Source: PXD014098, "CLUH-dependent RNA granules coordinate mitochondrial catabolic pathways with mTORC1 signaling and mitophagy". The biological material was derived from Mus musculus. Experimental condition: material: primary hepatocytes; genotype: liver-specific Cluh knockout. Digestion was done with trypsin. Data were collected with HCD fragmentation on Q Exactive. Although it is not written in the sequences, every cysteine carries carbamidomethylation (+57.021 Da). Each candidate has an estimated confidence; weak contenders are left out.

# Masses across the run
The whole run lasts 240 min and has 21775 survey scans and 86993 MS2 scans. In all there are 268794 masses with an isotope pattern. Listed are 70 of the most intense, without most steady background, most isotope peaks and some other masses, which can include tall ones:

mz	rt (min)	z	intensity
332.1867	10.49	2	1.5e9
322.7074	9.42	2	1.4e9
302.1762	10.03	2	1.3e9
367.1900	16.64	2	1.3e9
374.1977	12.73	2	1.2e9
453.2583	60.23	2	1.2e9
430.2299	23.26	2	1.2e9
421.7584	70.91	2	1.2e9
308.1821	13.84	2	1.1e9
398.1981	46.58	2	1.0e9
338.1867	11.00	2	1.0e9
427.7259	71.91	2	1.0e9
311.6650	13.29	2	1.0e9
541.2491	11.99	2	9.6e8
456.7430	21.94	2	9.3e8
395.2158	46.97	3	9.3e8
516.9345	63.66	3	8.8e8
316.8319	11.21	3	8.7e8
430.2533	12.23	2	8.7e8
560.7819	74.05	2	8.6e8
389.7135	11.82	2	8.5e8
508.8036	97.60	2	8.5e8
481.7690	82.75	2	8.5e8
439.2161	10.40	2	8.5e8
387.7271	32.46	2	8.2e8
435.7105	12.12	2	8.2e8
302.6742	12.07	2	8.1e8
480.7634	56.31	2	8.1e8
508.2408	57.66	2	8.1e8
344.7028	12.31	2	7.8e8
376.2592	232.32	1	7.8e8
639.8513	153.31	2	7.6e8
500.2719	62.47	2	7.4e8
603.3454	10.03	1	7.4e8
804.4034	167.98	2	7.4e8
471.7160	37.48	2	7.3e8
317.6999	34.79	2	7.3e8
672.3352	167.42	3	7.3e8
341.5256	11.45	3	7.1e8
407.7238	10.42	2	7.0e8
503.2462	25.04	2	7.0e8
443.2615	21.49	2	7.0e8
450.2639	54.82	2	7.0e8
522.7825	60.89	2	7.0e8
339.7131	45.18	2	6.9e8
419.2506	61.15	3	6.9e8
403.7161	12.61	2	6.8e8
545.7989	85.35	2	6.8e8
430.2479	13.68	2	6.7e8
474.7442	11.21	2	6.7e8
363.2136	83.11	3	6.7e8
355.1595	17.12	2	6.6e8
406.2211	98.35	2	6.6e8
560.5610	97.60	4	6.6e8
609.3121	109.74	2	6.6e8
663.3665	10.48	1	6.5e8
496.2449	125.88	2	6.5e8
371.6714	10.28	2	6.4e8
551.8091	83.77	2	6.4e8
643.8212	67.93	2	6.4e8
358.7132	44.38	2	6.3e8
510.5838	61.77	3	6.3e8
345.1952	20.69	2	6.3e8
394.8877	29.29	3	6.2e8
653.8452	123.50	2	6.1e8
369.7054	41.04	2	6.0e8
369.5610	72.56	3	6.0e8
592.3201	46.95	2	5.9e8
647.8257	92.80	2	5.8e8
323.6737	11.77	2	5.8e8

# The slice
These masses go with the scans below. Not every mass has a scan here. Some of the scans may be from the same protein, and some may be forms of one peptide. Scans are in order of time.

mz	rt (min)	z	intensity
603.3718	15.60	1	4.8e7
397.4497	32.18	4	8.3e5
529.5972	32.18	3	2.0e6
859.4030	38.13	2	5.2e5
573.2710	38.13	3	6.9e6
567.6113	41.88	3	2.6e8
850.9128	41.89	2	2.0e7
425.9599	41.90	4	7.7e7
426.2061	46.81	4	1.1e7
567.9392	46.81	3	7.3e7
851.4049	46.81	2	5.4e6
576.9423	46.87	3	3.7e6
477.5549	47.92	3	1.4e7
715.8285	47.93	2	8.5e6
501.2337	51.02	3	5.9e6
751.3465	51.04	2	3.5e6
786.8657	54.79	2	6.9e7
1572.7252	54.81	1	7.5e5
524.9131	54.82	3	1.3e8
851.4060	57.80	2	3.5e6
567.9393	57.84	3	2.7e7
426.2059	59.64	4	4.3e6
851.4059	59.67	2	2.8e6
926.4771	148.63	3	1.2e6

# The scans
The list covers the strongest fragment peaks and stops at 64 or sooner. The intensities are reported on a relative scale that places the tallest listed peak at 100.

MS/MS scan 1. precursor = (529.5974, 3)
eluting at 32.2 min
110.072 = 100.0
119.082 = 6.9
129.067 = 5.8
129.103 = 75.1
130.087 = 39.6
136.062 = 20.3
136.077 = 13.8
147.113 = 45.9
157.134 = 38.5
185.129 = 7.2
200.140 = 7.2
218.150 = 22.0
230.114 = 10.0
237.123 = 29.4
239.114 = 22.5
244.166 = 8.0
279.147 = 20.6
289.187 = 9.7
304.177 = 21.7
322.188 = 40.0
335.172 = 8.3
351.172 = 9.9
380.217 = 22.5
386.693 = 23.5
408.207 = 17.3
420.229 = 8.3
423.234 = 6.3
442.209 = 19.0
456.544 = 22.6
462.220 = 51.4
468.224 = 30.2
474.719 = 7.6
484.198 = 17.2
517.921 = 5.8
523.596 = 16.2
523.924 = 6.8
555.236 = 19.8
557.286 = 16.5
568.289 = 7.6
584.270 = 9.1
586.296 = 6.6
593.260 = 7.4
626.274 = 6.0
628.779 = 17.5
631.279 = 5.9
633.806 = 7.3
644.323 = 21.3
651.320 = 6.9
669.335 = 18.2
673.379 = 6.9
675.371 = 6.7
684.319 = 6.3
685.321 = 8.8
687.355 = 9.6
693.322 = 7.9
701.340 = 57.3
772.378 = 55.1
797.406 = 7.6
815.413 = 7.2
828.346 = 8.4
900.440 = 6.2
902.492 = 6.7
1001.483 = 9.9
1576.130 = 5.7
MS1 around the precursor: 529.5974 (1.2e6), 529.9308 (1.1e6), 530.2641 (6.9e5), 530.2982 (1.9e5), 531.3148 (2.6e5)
Assignments: {"147.113": "y1", "218.150": "y2", "289.187": "y3", "420.229": "y4", "557.286": "y5", "279.147": "y5++", "644.323": "y6", "701.340": "y7", "351.172": "y7++", "772.378": "y8", "386.693": "y8++", "900.440": "y9", "1001.483": "y10", "468.224": "y13+++", "185.129": "b2", "322.188": "b3", "423.234": "b4", "586.296": "b5", "815.413": "b7", "408.207": "b7++", "685.321": "b13++", "129.103": "y1-H2O", "130.087": "y1-NH3", "200.140": "y2-H2O", "684.319": "y7-NH3", "442.209": "y9-NH3++", "693.322": "y13-NH3++", "304.177": "b3-H2O", "568.289": "b5-H2O", "669.335": "b6-H2O", "335.172": "b6-H2O++", "157.134": "a2", "523.596": "prec-H2O+++", "523.924": "prec-NH3+++", "129.067": "int AG", "230.114": "int TQ", "239.114": "int HT", "110.072": "immonium H", "136.077": "immonium Y"}
Possible sequences:
- AIHTYTQAGSHMAAK (confidence 0.99)
From: Catalase (Cat, P24270)

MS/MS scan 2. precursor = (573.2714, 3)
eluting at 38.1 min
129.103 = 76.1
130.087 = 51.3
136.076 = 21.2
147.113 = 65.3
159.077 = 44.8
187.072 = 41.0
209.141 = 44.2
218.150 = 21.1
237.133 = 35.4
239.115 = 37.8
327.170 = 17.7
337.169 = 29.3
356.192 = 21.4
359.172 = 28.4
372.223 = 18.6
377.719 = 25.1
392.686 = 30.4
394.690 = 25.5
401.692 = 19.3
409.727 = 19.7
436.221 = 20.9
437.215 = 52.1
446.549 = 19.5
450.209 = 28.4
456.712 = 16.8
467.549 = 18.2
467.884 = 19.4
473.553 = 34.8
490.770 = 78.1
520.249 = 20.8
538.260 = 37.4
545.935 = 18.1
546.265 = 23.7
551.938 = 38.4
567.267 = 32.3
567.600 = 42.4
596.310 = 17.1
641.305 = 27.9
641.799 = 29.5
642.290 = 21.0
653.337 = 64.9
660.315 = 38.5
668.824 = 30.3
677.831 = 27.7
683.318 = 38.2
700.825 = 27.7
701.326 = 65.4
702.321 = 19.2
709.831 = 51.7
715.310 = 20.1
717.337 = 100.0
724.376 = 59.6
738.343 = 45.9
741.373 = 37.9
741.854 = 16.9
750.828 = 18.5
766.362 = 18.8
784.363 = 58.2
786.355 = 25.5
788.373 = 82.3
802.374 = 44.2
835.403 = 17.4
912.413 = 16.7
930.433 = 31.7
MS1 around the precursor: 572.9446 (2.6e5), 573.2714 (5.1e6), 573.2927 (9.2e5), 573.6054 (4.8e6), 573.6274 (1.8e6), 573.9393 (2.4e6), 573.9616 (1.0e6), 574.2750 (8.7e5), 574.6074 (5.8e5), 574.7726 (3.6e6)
Compared with scan 1, the neutral mass is about 131.02 Da heavier. Recurring here: that scan's y1 and y2. Moved by the same mass, divided by the ion's charge: scan 1's b13++ to 750.828 (b14++ here).
Assignments: {"147.113": "y1", "218.150": "y2", "436.221": "y4", "660.315": "y6", "717.337": "y7", "359.172": "y7++", "788.373": "y8", "394.690": "y8++", "641.305": "y12++", "709.831": "y13++", "473.553": "y13+++", "766.362": "y14++", "187.072": "b2", "437.215": "b4", "538.260": "b5", "701.326": "b6", "802.374": "b7", "401.692": "b7++", "930.433": "b8", "641.799": "b12++", "715.310": "b13++", "750.828": "b14++", "786.355": "b15++", "129.103": "y1-H2O", "130.087": "y1-NH3", "372.223": "y4-CH4SO", "653.337": "y7-CH4SO", "327.170": "y7-CH4SO++", "724.376": "y8-CH4SO", "450.209": "y9-NH3++", "677.831": "y13-CH4SO++", "700.825": "y13-H2O++", "520.249": "b5-H2O", "683.318": "b6-H2O", "784.363": "b7-H2O", "392.686": "b7-H2O++", "912.413": "b8-H2O", "456.712": "b8-H2O++", "159.077": "a2", "551.938": "prec-CH4SO+++", "567.267": "prec-H2O+++", "567.600": "prec-NH3+++", "239.115": "int HT", "136.076": "immonium Y"}
Possible sequences:
- N[Deamidated]AIHTYTQAGSHM[Oxidation]AAK (confidence 0.98)
From: Catalase (Cat, P24270)

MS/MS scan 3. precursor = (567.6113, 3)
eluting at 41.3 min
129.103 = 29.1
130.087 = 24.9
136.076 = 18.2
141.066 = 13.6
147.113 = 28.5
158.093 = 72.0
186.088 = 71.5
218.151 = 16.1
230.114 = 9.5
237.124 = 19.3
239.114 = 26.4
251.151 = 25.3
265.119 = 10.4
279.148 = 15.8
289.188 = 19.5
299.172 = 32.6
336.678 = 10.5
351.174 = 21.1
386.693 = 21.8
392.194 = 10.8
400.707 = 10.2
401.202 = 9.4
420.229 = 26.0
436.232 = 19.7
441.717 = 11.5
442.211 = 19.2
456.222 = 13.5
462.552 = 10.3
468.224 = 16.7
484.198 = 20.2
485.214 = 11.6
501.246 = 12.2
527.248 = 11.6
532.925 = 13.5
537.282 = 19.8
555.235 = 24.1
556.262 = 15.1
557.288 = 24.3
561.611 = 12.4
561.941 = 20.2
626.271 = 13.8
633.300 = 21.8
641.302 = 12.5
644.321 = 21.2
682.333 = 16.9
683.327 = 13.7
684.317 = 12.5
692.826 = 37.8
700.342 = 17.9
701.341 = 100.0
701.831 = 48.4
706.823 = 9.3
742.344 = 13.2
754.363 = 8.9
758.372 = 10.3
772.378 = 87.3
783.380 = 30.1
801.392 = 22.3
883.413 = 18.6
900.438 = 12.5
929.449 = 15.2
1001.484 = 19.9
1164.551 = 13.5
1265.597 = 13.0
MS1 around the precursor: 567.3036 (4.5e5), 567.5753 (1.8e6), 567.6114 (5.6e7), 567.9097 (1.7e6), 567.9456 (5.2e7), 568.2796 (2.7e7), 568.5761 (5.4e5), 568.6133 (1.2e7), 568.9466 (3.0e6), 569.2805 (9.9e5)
Relative to scan 1, this peptide measures about 114.04 Da heavier. The peaks in common include scan 1's y6, y7, y7++, y8, y8++, y9, y10 and y13+++. Moved by the same mass: scan 1's b2 to 299.172 (b3 here), b3 to 436.232 (b4 here), b4 to 537.282 (b5 here), b5 to 700.342 (b6 here), b7 to 929.449 (b8 here).
Assignments: {"147.113": "y1", "218.151": "y2", "289.188": "y3", "420.229": "y4", "557.288": "y5", "279.148": "y5++", "644.321": "y6", "701.341": "y7", "351.174": "y7++", "772.378": "y8", "386.693": "y8++", "900.438": "y9", "1001.484": "y10", "501.246": "y10++", "1164.551": "y11", "1265.597": "y12", "633.300": "y12++", "701.831": "y13++", "468.224": "y13+++", "758.372": "y14++", "186.088": "b2", "299.172": "b3", "436.232": "b4", "537.282": "b5", "700.342": "b6", "801.392": "b7", "401.202": "b7++", "929.449": "b8", "641.302": "b12++", "706.823": "b13++", "742.344": "b14++", "129.103": "y1-H2O", "130.087": "y1-NH3", "684.317": "y7-NH3", "754.363": "y8-H2O", "883.413": "y9-NH3", "441.717": "y9-H2O++", "442.211": "y9-NH3++", "692.826": "y13-H2O++", "682.333": "b6-H2O", "783.380": "b7-H2O", "392.194": "b7-H2O++", "456.222": "b8-H2O++", "158.093": "a2", "561.611": "prec-H2O+++", "561.941": "prec-NH3+++", "230.114": "int TQ", "237.124": "int TY-CO", "239.114": "int HT", "251.151": "int IH", "265.119": "int TY", "136.076": "immonium Y"}
Possible sequences:
- NAIHTYTQAGSHMAAK (confidence 0.99)
From: Catalase (Cat, P24270)

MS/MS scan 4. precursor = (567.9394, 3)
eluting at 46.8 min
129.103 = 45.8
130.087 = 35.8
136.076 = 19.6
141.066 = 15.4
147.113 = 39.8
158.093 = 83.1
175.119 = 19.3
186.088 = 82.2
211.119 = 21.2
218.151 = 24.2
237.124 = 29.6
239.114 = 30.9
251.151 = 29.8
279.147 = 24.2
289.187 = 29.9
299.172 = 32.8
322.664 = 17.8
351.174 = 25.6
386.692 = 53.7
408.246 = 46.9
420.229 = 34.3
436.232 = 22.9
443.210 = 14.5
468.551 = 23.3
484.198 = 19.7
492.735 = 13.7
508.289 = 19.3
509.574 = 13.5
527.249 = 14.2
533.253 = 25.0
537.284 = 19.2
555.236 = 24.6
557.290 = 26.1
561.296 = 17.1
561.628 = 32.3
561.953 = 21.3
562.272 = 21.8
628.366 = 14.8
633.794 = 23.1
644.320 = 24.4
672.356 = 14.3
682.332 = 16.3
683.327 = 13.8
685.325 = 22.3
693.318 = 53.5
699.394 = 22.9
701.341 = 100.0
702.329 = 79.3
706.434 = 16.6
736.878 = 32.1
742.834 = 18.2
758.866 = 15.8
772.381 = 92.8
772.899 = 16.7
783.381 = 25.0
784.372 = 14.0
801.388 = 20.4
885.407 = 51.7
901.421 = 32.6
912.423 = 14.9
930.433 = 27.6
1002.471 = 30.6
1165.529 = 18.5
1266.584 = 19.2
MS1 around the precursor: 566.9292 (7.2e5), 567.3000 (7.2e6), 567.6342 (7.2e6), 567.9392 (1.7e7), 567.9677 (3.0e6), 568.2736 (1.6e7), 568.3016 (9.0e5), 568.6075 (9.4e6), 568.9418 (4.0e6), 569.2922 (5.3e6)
Relative to scan 3, the neutral mass is about 0.98 Da heavier. Recurring here: that scan's y4, y5, y5++, y6, y7, y7++, y8 and y8++. Moved by the same mass, divided by the ion's charge: that scan's b8 to 930.433, b14++ to 742.834, y9 to 901.421, y10 to 1002.471, y11 to 1165.529.
Assignments: {"147.113": "y1", "218.151": "y2", "289.187": "y3", "420.229": "y4", "557.290": "y5", "279.147": "y5++", "644.320": "y6", "322.664": "y6++", "701.341": "y7", "351.174": "y7++", "772.381": "y8", "386.692": "y8++", "901.421": "y9", "1002.471": "y10", "1165.529": "y11", "1266.584": "y12", "633.794": "y12++", "702.329": "y13++", "468.551": "y13+++", "758.866": "y14++", "186.088": "b2", "299.172": "b3", "436.232": "b4", "537.284": "b5", "801.388": "b7", "930.433": "b8", "742.834": "b14++", "129.103": "y1-H2O", "130.087": "y1-NH3", "492.735": "y10-H2O++", "693.318": "y13-H2O++", "682.332": "b6-H2O", "783.381": "b7-H2O", "912.423": "b8-H2O", "158.093": "a2", "211.119": "int HT-CO", "239.114": "int HT", "251.151": "int IH", "136.076": "immonium Y"}
Possible sequences:
- NAIHTYTQ[Deamidated]AGSHMAAK (confidence 0.99)
From: Catalase (Cat, P24270)

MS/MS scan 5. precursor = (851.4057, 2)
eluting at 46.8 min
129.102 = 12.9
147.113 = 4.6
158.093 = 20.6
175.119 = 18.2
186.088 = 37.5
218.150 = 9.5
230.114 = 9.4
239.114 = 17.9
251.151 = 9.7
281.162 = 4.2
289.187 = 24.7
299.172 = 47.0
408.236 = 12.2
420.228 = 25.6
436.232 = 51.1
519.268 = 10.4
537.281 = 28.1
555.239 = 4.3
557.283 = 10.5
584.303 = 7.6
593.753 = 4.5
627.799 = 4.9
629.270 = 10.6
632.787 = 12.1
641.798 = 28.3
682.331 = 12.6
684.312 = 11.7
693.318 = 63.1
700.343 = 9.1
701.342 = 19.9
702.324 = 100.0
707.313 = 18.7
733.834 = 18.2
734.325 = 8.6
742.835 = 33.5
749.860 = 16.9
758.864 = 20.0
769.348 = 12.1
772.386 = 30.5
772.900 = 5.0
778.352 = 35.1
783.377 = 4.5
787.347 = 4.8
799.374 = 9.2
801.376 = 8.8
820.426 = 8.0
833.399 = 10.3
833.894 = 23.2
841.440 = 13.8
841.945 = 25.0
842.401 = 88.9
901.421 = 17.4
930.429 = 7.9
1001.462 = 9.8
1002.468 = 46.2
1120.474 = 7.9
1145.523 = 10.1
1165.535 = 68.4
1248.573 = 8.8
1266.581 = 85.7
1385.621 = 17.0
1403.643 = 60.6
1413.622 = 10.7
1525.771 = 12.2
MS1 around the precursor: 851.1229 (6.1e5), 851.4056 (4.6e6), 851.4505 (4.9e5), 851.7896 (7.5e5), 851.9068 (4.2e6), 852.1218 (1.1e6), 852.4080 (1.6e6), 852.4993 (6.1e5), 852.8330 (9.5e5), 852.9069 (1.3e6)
Same neutral mass as scan 4, in a different charge state and at about the same time. The peaks in common include that scan's y7, y8, y9, y10, y11, y12, y13++ and y14++.
Assignments: {"147.113": "y1", "218.150": "y2", "289.187": "y3", "420.228": "y4", "557.283": "y5", "701.342": "y7", "772.386": "y8", "901.421": "y9", "1002.468": "y10", "1165.535": "y11", "1266.581": "y12", "1403.643": "y13", "702.324": "y13++", "758.864": "y14++", "186.088": "b2", "299.172": "b3", "436.232": "b4", "537.281": "b5", "700.343": "b6", "930.429": "b8", "1001.462": "b9", "1145.523": "b11", "641.798": "b12++", "1413.622": "b13", "707.313": "b13++", "742.835": "b14++", "778.352": "b15++", "129.102": "y1-H2O", "684.312": "y7-NH3", "1248.573": "y12-H2O", "1385.621": "y13-H2O", "693.318": "y13-H2O++", "749.860": "y14-H2O++", "281.162": "b3-H2O", "519.268": "b5-H2O", "682.331": "b6-H2O", "783.377": "b7-H2O", "632.787": "b12-H2O++", "733.834": "b14-H2O++", "734.325": "b14-NH3++", "769.348": "b15-H2O++", "158.093": "a2", "408.236": "a4", "842.401": "prec-H2O++", "239.114": "int HT", "251.151": "int IH"}
Possible sequences:
- NAIHTYTQ[Deamidated]AGSHMAAK (confidence 0.99)
From: Catalase (Cat, P24270)

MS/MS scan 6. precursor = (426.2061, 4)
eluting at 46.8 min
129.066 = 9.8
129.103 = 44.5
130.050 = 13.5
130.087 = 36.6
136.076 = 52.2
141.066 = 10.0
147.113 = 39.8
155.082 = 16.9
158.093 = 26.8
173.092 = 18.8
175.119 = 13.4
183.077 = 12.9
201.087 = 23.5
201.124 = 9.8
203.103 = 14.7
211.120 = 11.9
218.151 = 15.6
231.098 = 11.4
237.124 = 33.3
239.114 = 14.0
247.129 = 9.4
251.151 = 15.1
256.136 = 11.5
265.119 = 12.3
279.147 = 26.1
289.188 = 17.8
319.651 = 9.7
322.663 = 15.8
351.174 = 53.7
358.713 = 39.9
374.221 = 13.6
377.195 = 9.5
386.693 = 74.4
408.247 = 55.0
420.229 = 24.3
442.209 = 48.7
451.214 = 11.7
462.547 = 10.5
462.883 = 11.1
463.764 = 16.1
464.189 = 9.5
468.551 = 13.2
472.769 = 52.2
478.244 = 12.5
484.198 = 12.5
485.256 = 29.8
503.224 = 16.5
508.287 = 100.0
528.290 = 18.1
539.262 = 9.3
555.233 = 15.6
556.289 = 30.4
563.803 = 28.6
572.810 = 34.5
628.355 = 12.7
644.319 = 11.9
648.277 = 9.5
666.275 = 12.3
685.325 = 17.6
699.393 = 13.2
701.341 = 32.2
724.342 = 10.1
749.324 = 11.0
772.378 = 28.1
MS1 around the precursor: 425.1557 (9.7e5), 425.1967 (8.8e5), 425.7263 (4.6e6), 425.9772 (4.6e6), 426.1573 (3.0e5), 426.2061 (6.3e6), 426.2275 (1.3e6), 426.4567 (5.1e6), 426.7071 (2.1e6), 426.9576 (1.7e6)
The same neutral mass as scan 4, at another charge and at about the same time. Recurring here: that scan's y5++, y6, y6++, y7, y7++, y8, y8++ and y13+++.
Assignments: {"147.113": "y1", "218.151": "y2", "289.188": "y3", "420.229": "y4", "279.147": "y5++", "644.319": "y6", "322.663": "y6++", "701.341": "y7", "351.174": "y7++", "772.378": "y8", "386.693": "y8++", "451.214": "y9++", "468.551": "y13+++", "129.103": "y1-H2O", "130.087": "y1-NH3", "201.124": "y2-NH3", "442.209": "y9-H2O++", "158.093": "a2", "503.224": "int HTYT", "136.076": "immonium Y"}
Possible sequences:
- NAIHTYTQ[Deamidated]AGSHMAAK (confidence 0.80)
- N[Deamidated]AIHTYTQAGSHMAAK (confidence 0.15)
Positional isomers that this scan does not fully resolve.
From: Catalase (Cat, P24270)

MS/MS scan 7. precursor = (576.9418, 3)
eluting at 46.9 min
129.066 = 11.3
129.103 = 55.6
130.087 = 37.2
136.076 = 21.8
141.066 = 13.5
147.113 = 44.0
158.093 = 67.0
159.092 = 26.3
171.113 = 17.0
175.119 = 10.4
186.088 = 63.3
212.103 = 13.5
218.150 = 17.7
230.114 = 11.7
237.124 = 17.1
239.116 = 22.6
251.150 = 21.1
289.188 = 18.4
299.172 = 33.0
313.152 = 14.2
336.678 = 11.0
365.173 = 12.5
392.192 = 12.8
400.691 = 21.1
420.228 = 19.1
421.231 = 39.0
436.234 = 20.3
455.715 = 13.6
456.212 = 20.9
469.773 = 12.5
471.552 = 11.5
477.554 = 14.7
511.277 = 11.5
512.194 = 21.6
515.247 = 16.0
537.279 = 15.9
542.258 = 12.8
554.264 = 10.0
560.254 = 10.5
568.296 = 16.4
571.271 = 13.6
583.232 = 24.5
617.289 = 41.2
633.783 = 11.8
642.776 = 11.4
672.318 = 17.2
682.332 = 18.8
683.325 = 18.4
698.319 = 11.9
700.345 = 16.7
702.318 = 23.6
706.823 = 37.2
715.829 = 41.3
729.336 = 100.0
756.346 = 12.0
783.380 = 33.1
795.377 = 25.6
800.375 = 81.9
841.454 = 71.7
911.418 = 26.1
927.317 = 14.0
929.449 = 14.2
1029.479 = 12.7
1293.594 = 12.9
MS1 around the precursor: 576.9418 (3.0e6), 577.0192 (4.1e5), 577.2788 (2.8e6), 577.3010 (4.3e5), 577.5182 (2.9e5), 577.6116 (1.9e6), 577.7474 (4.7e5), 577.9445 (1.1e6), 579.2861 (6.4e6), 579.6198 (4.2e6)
Against scan 3, this peptide measures about 27.99 Da heavier. Shared peaks include scan 3's b4, b5, b6, b8, y1, y2, y3 and y4. Moved by the same mass, divided by the ion's charge: that scan's b14++ to 756.346, y6 to 672.318, y7 to 729.336, y7++ to 365.173, y8 to 800.375.
Assignments: {"147.113": "y1", "218.150": "y2", "289.188": "y3", "420.228": "y4", "672.318": "y6", "729.336": "y7", "365.173": "y7++", "800.375": "y8", "400.691": "y8++", "1029.479": "y10", "515.247": "y10++", "1293.594": "y12", "715.829": "y13++", "477.554": "y13+++", "186.088": "b2", "299.172": "b3", "436.234": "b4", "537.279": "b5", "700.345": "b6", "929.449": "b8", "756.346": "b14++", "129.103": "y1-H2O", "130.087": "y1-NH3", "911.418": "y9-NH3", "455.715": "y9-H2O++", "456.212": "y9-NH3++", "706.823": "y13-H2O++", "682.332": "b6-H2O", "683.325": "b6-NH3", "783.380": "b7-H2O", "392.192": "b7-H2O++", "158.093": "a2", "571.271": "prec-NH3+++", "129.066": "int AG", "212.103": "int TQ-H2O", "230.114": "int TQ", "239.116": "int HT", "251.150": "int IH", "136.076": "immonium Y"}
Possible sequences:
- NAIHTYTQAGS[Formyl]HMAAK (confidence 0.85)
From: Catalase (Cat, P24270)

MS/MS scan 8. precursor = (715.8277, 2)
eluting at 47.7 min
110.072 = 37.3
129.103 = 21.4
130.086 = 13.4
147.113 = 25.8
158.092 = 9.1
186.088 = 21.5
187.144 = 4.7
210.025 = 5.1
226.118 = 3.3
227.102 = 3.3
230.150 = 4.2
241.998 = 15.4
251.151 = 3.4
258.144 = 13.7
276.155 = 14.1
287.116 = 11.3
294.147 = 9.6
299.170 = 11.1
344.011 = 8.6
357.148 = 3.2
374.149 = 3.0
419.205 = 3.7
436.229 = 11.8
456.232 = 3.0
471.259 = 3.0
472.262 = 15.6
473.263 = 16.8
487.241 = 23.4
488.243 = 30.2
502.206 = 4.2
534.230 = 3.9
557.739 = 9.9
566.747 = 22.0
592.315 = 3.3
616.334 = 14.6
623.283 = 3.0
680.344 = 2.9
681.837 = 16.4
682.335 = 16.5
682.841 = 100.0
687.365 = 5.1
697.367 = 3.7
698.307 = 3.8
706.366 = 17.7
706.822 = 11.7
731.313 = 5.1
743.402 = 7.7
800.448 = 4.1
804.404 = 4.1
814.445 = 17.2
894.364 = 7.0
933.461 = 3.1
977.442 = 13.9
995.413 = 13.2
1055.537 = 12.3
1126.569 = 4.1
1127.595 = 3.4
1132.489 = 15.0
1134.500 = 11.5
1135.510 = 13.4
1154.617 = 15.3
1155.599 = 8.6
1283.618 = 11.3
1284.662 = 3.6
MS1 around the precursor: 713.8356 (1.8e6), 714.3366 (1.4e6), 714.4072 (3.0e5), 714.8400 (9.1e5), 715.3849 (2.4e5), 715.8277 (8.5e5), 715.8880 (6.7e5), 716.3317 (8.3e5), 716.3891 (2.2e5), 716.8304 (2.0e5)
Relative to scan 3, the neutral mass is about 270.17 Da lighter. Shared peaks include that scan's b2, b3 and b4. Moved by the same mass: that scan's y5 to 287.116 (y2 here), y6 to 374.149 (y3 here), y8 to 502.206 (y5 here), y10 to 731.313 (y7 here), y11 to 894.364 (y8 here).
Assignments: {"287.116": "y2", "374.149": "y3", "502.206": "y5", "731.313": "y7", "894.364": "y8", "995.413": "y9", "1132.489": "y10", "566.747": "y10++", "623.283": "y11++", "186.088": "b2", "299.170": "b3", "436.229": "b4", "557.739": "y10-H2O++", "419.205": "b4-NH3", "682.335": "b6-H2O", "158.092": "a2", "706.822": "prec-H2O++", "110.072": "immonium H"}
Possible sequences:
- NAIHTYTQAGSHM (confidence 0.99)
From: Catalase (Cat, P24270)

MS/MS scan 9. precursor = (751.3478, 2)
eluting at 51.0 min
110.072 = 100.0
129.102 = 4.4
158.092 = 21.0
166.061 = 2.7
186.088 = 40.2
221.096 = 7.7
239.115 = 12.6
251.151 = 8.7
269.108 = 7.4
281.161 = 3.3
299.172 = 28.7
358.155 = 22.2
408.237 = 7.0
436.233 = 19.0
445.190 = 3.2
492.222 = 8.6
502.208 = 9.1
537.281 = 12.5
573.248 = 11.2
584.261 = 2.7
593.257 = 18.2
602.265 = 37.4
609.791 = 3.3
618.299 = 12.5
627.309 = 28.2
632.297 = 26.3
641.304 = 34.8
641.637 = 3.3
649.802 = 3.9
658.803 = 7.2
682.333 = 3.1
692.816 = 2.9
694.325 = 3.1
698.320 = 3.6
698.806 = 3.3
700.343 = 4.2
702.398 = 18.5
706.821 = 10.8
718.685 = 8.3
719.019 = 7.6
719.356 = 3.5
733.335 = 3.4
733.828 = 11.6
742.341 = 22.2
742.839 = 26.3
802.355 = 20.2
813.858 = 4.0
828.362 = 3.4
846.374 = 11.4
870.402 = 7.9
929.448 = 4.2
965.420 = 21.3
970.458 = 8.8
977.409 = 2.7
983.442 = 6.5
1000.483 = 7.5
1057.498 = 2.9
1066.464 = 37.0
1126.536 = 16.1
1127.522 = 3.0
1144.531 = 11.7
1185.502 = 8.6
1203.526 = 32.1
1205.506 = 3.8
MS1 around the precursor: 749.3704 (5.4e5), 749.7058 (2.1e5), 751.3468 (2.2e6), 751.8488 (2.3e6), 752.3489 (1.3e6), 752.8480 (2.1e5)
Relative to scan 8, this peptide measures about 71.04 Da heavier. The peaks in common include scan 8's b2, b3 and b4. Moved by the same mass: that scan's y2 to 358.155 (y3 here), y3 to 445.190 (y4 here), y5 to 573.248 (y6 here), y7 to 802.355 (y8 here), y8 to 965.420 (y9 here).
Assignments: {"221.096": "y2", "358.155": "y3", "445.190": "y4", "502.208": "y5", "573.248": "y6", "802.355": "y8", "965.420": "y9", "1066.464": "y10", "1203.526": "y11", "602.265": "y11++", "658.803": "y12++", "694.325": "y13++", "186.088": "b2", "299.172": "b3", "436.233": "b4", "537.281": "b5", "700.343": "b6", "929.448": "b8", "1000.483": "b9", "1057.498": "b10", "1144.531": "b11", "641.304": "b12++", "706.821": "b13++", "1185.502": "y11-H2O", "593.257": "y11-H2O++", "649.802": "y12-H2O++", "281.161": "b3-H2O", "682.333": "b6-H2O", "1126.536": "b11-H2O", "1127.522": "b11-NH3", "632.297": "b12-H2O++", "698.320": "b13-NH3++", "158.092": "a2", "408.237": "a4", "742.341": "prec-H2O++", "742.839": "prec-NH3++", "239.115": "int HT", "251.151": "int IH", "269.108": "int HM", "110.072": "immonium H"}
Possible sequences:
- NAIHTYTQAGSHMA (confidence 0.99)
From: Catalase (Cat, P24270)

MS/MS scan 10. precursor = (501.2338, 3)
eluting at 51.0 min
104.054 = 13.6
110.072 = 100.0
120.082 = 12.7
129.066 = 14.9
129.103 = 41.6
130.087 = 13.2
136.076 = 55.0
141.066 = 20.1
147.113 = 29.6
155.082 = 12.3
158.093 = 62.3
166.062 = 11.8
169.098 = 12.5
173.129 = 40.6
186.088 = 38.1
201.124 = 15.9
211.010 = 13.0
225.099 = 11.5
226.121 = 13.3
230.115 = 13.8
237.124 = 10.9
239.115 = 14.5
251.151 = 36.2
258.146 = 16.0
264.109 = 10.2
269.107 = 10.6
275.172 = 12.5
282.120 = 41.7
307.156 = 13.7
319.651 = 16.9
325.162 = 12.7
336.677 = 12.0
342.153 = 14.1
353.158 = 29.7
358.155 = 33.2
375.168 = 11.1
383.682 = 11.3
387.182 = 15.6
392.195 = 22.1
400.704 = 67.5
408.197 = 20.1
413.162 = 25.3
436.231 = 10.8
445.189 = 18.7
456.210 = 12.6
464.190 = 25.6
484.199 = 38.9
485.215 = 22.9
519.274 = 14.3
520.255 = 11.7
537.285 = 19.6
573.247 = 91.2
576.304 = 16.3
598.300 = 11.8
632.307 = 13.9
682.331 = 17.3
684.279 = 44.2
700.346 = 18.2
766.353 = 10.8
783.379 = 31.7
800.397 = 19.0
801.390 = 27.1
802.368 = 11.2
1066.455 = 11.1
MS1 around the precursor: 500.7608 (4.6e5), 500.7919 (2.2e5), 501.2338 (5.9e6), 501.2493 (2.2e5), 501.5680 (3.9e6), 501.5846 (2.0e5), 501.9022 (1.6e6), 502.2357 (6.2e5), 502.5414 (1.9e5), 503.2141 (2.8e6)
The same neutral mass as scan 9, in a different charge state and at about the same time. Recurring here: that scan's b2, b4, b5, b6, y3, y4, y6 and y10.
Assignments: {"358.155": "y3", "445.189": "y4", "573.247": "y6", "1066.455": "y10", "186.088": "b2", "436.231": "b4", "537.285": "b5", "700.346": "b6", "801.390": "b7", "484.199": "y5-H2O", "684.279": "y7-NH3", "342.153": "y7-H2O++", "519.274": "b5-H2O", "520.255": "b5-NH3", "682.331": "b6-H2O", "783.379": "b7-H2O", "392.195": "b7-H2O++", "632.307": "b12-H2O++", "158.093": "a2", "129.066": "int AG", "225.099": "int SH", "230.115": "int TQ", "239.115": "int HT", "251.151": "int IH", "264.109": "int GSH-H2O", "269.107": "int HM", "282.120": "int GSH", "353.158": "int AGSH", "413.162": "int GSHM", "104.054": "immonium M", "110.072": "immonium H", "136.076": "immonium Y"}
Possible sequences:
- NAIHTYTQAGSHMA (confidence 0.99)
From: Catalase (Cat, P24270)

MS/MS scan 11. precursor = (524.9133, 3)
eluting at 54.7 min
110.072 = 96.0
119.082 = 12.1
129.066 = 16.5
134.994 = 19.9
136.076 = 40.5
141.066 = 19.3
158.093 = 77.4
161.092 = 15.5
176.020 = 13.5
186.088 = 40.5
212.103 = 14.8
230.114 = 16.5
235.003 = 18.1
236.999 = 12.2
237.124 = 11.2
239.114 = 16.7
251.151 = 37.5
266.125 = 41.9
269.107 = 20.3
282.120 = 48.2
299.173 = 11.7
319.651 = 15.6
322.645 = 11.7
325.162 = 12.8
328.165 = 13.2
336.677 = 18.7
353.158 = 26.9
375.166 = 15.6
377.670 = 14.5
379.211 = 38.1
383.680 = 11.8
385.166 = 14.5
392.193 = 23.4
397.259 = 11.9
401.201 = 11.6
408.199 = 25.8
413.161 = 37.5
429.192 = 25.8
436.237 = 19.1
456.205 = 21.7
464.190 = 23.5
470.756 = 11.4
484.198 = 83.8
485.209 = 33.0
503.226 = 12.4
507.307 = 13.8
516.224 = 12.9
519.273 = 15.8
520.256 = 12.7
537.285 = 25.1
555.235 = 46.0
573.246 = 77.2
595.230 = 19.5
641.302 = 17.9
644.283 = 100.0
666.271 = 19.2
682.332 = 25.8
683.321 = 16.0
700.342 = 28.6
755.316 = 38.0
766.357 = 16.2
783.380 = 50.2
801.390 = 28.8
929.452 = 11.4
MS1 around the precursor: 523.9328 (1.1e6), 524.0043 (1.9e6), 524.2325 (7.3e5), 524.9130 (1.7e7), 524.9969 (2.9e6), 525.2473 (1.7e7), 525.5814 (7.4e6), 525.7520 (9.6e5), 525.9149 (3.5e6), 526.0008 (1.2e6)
Relative to scan 9, this peptide measures about 71.04 Da heavier. The peaks in common include scan 9's b2, b3, b5, b6, b8 and b12++. Moved by the same mass: that scan's y3 to 429.192 (y4 here), y4 to 516.224 (y5 here), y5 to 573.246 (y6 here), y6 to 644.283 (y7 here).
Assignments: {"161.092": "y2", "429.192": "y4", "516.224": "y5", "573.246": "y6", "644.283": "y7", "322.645": "y7++", "186.088": "b2", "299.173": "b3", "537.285": "b5", "700.342": "b6", "801.390": "b7", "401.201": "b7++", "929.452": "b8", "641.302": "b12++", "555.235": "y6-H2O", "755.316": "y8-NH3", "377.670": "y8-H2O++", "519.273": "b5-H2O", "520.256": "b5-NH3", "682.332": "b6-H2O", "683.321": "b6-NH3", "783.380": "b7-H2O", "392.193": "b7-H2O++", "158.093": "a2", "129.066": "int AG", "212.103": "int TQ-H2O", "230.114": "int TQ", "239.114": "int HT", "251.151": "int IH", "269.107": "int HM", "282.120": "int GSH", "353.158": "int AGSH", "413.161": "int GSHM", "503.226": "int HTYT", "110.072": "immonium H", "136.076": "immonium Y"}
Possible sequences:
- NAIHTYTQAGSHMAA (confidence 0.99)
From: Catalase (Cat, P24270)

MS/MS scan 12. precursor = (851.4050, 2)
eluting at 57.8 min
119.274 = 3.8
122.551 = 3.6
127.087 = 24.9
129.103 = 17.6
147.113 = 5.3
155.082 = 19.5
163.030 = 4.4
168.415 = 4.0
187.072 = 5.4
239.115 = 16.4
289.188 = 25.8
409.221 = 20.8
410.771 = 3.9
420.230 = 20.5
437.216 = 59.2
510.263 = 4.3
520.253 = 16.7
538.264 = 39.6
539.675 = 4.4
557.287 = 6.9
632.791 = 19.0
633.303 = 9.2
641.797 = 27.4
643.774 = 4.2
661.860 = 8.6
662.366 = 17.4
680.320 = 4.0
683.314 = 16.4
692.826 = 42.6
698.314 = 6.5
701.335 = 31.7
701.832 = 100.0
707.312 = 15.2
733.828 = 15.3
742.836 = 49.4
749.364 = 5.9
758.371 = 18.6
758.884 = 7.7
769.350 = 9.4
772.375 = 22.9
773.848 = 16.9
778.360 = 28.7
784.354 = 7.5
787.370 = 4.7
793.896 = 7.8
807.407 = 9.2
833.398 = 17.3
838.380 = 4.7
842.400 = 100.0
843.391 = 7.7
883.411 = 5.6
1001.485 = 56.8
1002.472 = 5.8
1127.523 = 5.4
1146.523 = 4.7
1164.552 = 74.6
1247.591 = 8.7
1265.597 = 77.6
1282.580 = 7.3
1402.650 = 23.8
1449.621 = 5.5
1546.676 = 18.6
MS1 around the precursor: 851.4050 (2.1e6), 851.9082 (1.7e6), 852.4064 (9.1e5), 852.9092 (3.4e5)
The same neutral mass as scan 4, at another charge, but 11 min later. A modification may sit on another residue here, which would move the fragments between the two sites. The peaks in common include that scan's b14++, y1, y3, y4, y5 and y8.
Assignments: {"147.113": "y1", "289.188": "y3", "420.230": "y4", "557.287": "y5", "772.375": "y8", "1164.552": "y11", "1265.597": "y12", "633.303": "y12++", "1402.650": "y13", "701.832": "y13++", "758.371": "y14++", "793.896": "y15++", "187.072": "b2", "437.216": "b4", "538.264": "b5", "701.335": "b6", "1001.485": "b9", "1282.580": "b12", "641.797": "b12++", "707.312": "b13++", "742.836": "b14++", "778.360": "b15++", "129.103": "y1-H2O", "883.411": "y9-NH3", "1146.523": "y11-H2O", "1247.591": "y12-H2O", "692.826": "y13-H2O++", "749.364": "y14-H2O++", "520.253": "b5-H2O", "683.314": "b6-H2O", "784.354": "b7-H2O", "1127.523": "b11-H2O", "632.791": "b12-H2O++", "698.314": "b13-H2O++", "733.828": "b14-H2O++", "769.350": "b15-H2O++", "409.221": "a4", "842.400": "prec-H2O++", "239.115": "int HT"}
Possible sequences:
- N[Deamidated]AIHTYTQAGSHMAAK (confidence 0.99)
From: Catalase (Cat, P24270)

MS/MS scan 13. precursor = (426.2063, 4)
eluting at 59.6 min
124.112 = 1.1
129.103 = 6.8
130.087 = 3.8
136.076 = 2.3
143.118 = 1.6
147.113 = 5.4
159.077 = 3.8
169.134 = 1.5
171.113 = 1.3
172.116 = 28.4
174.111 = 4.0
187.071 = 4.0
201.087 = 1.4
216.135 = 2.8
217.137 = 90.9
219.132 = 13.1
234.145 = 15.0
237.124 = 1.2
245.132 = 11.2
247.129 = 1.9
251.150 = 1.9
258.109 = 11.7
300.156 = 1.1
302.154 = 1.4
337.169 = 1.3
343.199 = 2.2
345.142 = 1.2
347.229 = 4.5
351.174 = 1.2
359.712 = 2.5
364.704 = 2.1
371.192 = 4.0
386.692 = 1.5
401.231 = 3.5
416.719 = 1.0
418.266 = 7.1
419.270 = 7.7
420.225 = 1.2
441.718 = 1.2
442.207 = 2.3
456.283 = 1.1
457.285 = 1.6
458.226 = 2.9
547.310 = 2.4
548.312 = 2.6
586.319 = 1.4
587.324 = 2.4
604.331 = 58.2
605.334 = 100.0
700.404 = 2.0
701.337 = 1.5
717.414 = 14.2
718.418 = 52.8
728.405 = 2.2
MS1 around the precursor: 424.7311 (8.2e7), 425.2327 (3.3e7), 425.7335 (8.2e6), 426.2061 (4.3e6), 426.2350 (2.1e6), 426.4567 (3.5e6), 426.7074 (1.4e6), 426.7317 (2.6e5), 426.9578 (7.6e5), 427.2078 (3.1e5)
Same neutral mass as scan 4, in a different charge state, but 13 min later. A modification may sit on another residue here, which would move the fragments between the two sites. The peaks in common include that scan's y1, y4, y7++ and y8++.
Assignments: {"147.113": "y1", "420.225": "y4", "351.174": "y7++", "386.692": "y8++", "187.071": "b2", "300.156": "b3", "129.103": "y1-H2O", "130.087": "y1-NH3", "441.718": "y9-H2O++", "442.207": "y9-NH3++", "159.077": "a2", "136.076": "immonium Y"}
Possible sequences:
- N[Deamidated]AIHTYTQAGSHMAAK (confidence 0.85)
From: Catalase (Cat, P24270)

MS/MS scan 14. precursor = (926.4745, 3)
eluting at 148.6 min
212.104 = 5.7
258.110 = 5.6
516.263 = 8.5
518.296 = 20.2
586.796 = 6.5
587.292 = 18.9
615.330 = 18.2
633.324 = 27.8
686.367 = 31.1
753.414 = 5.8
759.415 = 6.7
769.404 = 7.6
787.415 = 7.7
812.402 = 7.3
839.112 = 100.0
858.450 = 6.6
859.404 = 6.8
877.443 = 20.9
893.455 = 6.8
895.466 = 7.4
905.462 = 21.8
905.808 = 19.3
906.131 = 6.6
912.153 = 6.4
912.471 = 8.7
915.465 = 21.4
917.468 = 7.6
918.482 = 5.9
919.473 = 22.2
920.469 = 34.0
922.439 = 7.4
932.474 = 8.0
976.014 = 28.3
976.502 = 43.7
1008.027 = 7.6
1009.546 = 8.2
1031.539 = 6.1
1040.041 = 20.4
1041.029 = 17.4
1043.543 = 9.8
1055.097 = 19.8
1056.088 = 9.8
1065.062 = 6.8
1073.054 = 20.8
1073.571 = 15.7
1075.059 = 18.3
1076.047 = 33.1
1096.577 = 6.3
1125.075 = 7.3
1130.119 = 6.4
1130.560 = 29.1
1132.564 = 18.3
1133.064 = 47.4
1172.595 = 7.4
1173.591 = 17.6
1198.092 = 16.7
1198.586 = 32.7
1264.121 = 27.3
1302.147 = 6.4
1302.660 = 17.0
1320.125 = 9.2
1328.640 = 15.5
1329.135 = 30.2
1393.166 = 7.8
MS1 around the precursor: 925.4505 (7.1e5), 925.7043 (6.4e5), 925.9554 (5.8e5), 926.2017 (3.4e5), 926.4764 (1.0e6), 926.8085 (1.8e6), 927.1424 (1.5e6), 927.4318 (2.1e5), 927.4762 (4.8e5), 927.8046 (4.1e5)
Assignments: -
Possible sequences: no confident match

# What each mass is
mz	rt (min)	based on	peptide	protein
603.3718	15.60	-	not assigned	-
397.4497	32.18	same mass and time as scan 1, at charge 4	AIHTYTQAGSHMAAK	Cat
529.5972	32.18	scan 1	AIHTYTQAGSHMAAK	Cat
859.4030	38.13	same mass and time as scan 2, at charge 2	N[Deamidated]AIHTYTQAGSHM[Oxidation]AAK	Cat
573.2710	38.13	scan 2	N[Deamidated]AIHTYTQAGSHM[Oxidation]AAK	Cat
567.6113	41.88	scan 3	NAIHTYTQAGSHMAAK	Cat
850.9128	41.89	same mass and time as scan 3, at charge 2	NAIHTYTQAGSHMAAK	Cat
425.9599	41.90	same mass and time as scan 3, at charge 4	NAIHTYTQAGSHMAAK	Cat
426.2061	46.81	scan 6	NAIHTYTQ[Deamidated]AGSHMAAK (site uncertain)	Cat
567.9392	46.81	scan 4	NAIHTYTQ[Deamidated]AGSHMAAK	Cat
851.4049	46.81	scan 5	NAIHTYTQ[Deamidated]AGSHMAAK	Cat
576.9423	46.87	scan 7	NAIHTYTQAGS[Formyl]HMAAK	Cat
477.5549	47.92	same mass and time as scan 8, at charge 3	NAIHTYTQAGSHM	Cat
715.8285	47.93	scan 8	NAIHTYTQAGSHM	Cat
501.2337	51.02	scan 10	NAIHTYTQAGSHMA	Cat
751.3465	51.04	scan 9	NAIHTYTQAGSHMA	Cat
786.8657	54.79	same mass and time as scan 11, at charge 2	NAIHTYTQAGSHMAA	Cat
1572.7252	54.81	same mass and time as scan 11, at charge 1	NAIHTYTQAGSHMAA	Cat
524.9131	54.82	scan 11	NAIHTYTQAGSHMAA	Cat
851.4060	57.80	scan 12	N[Deamidated]AIHTYTQAGSHMAAK	Cat
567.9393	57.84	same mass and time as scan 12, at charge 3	N[Deamidated]AIHTYTQAGSHMAAK	Cat
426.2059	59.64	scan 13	N[Deamidated]AIHTYTQAGSHMAAK	Cat
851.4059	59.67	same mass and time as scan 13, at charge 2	N[Deamidated]AIHTYTQAGSHMAAK	Cat
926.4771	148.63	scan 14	not assigned	-

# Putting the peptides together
- Scans 1, 2, 3, 4, 5, 6, 7, 8, 9, 10, 11, 12 and 13: 5 peptides of Catalase (Cat, P24270). These scans cover residues 507-522 of its 527 residues.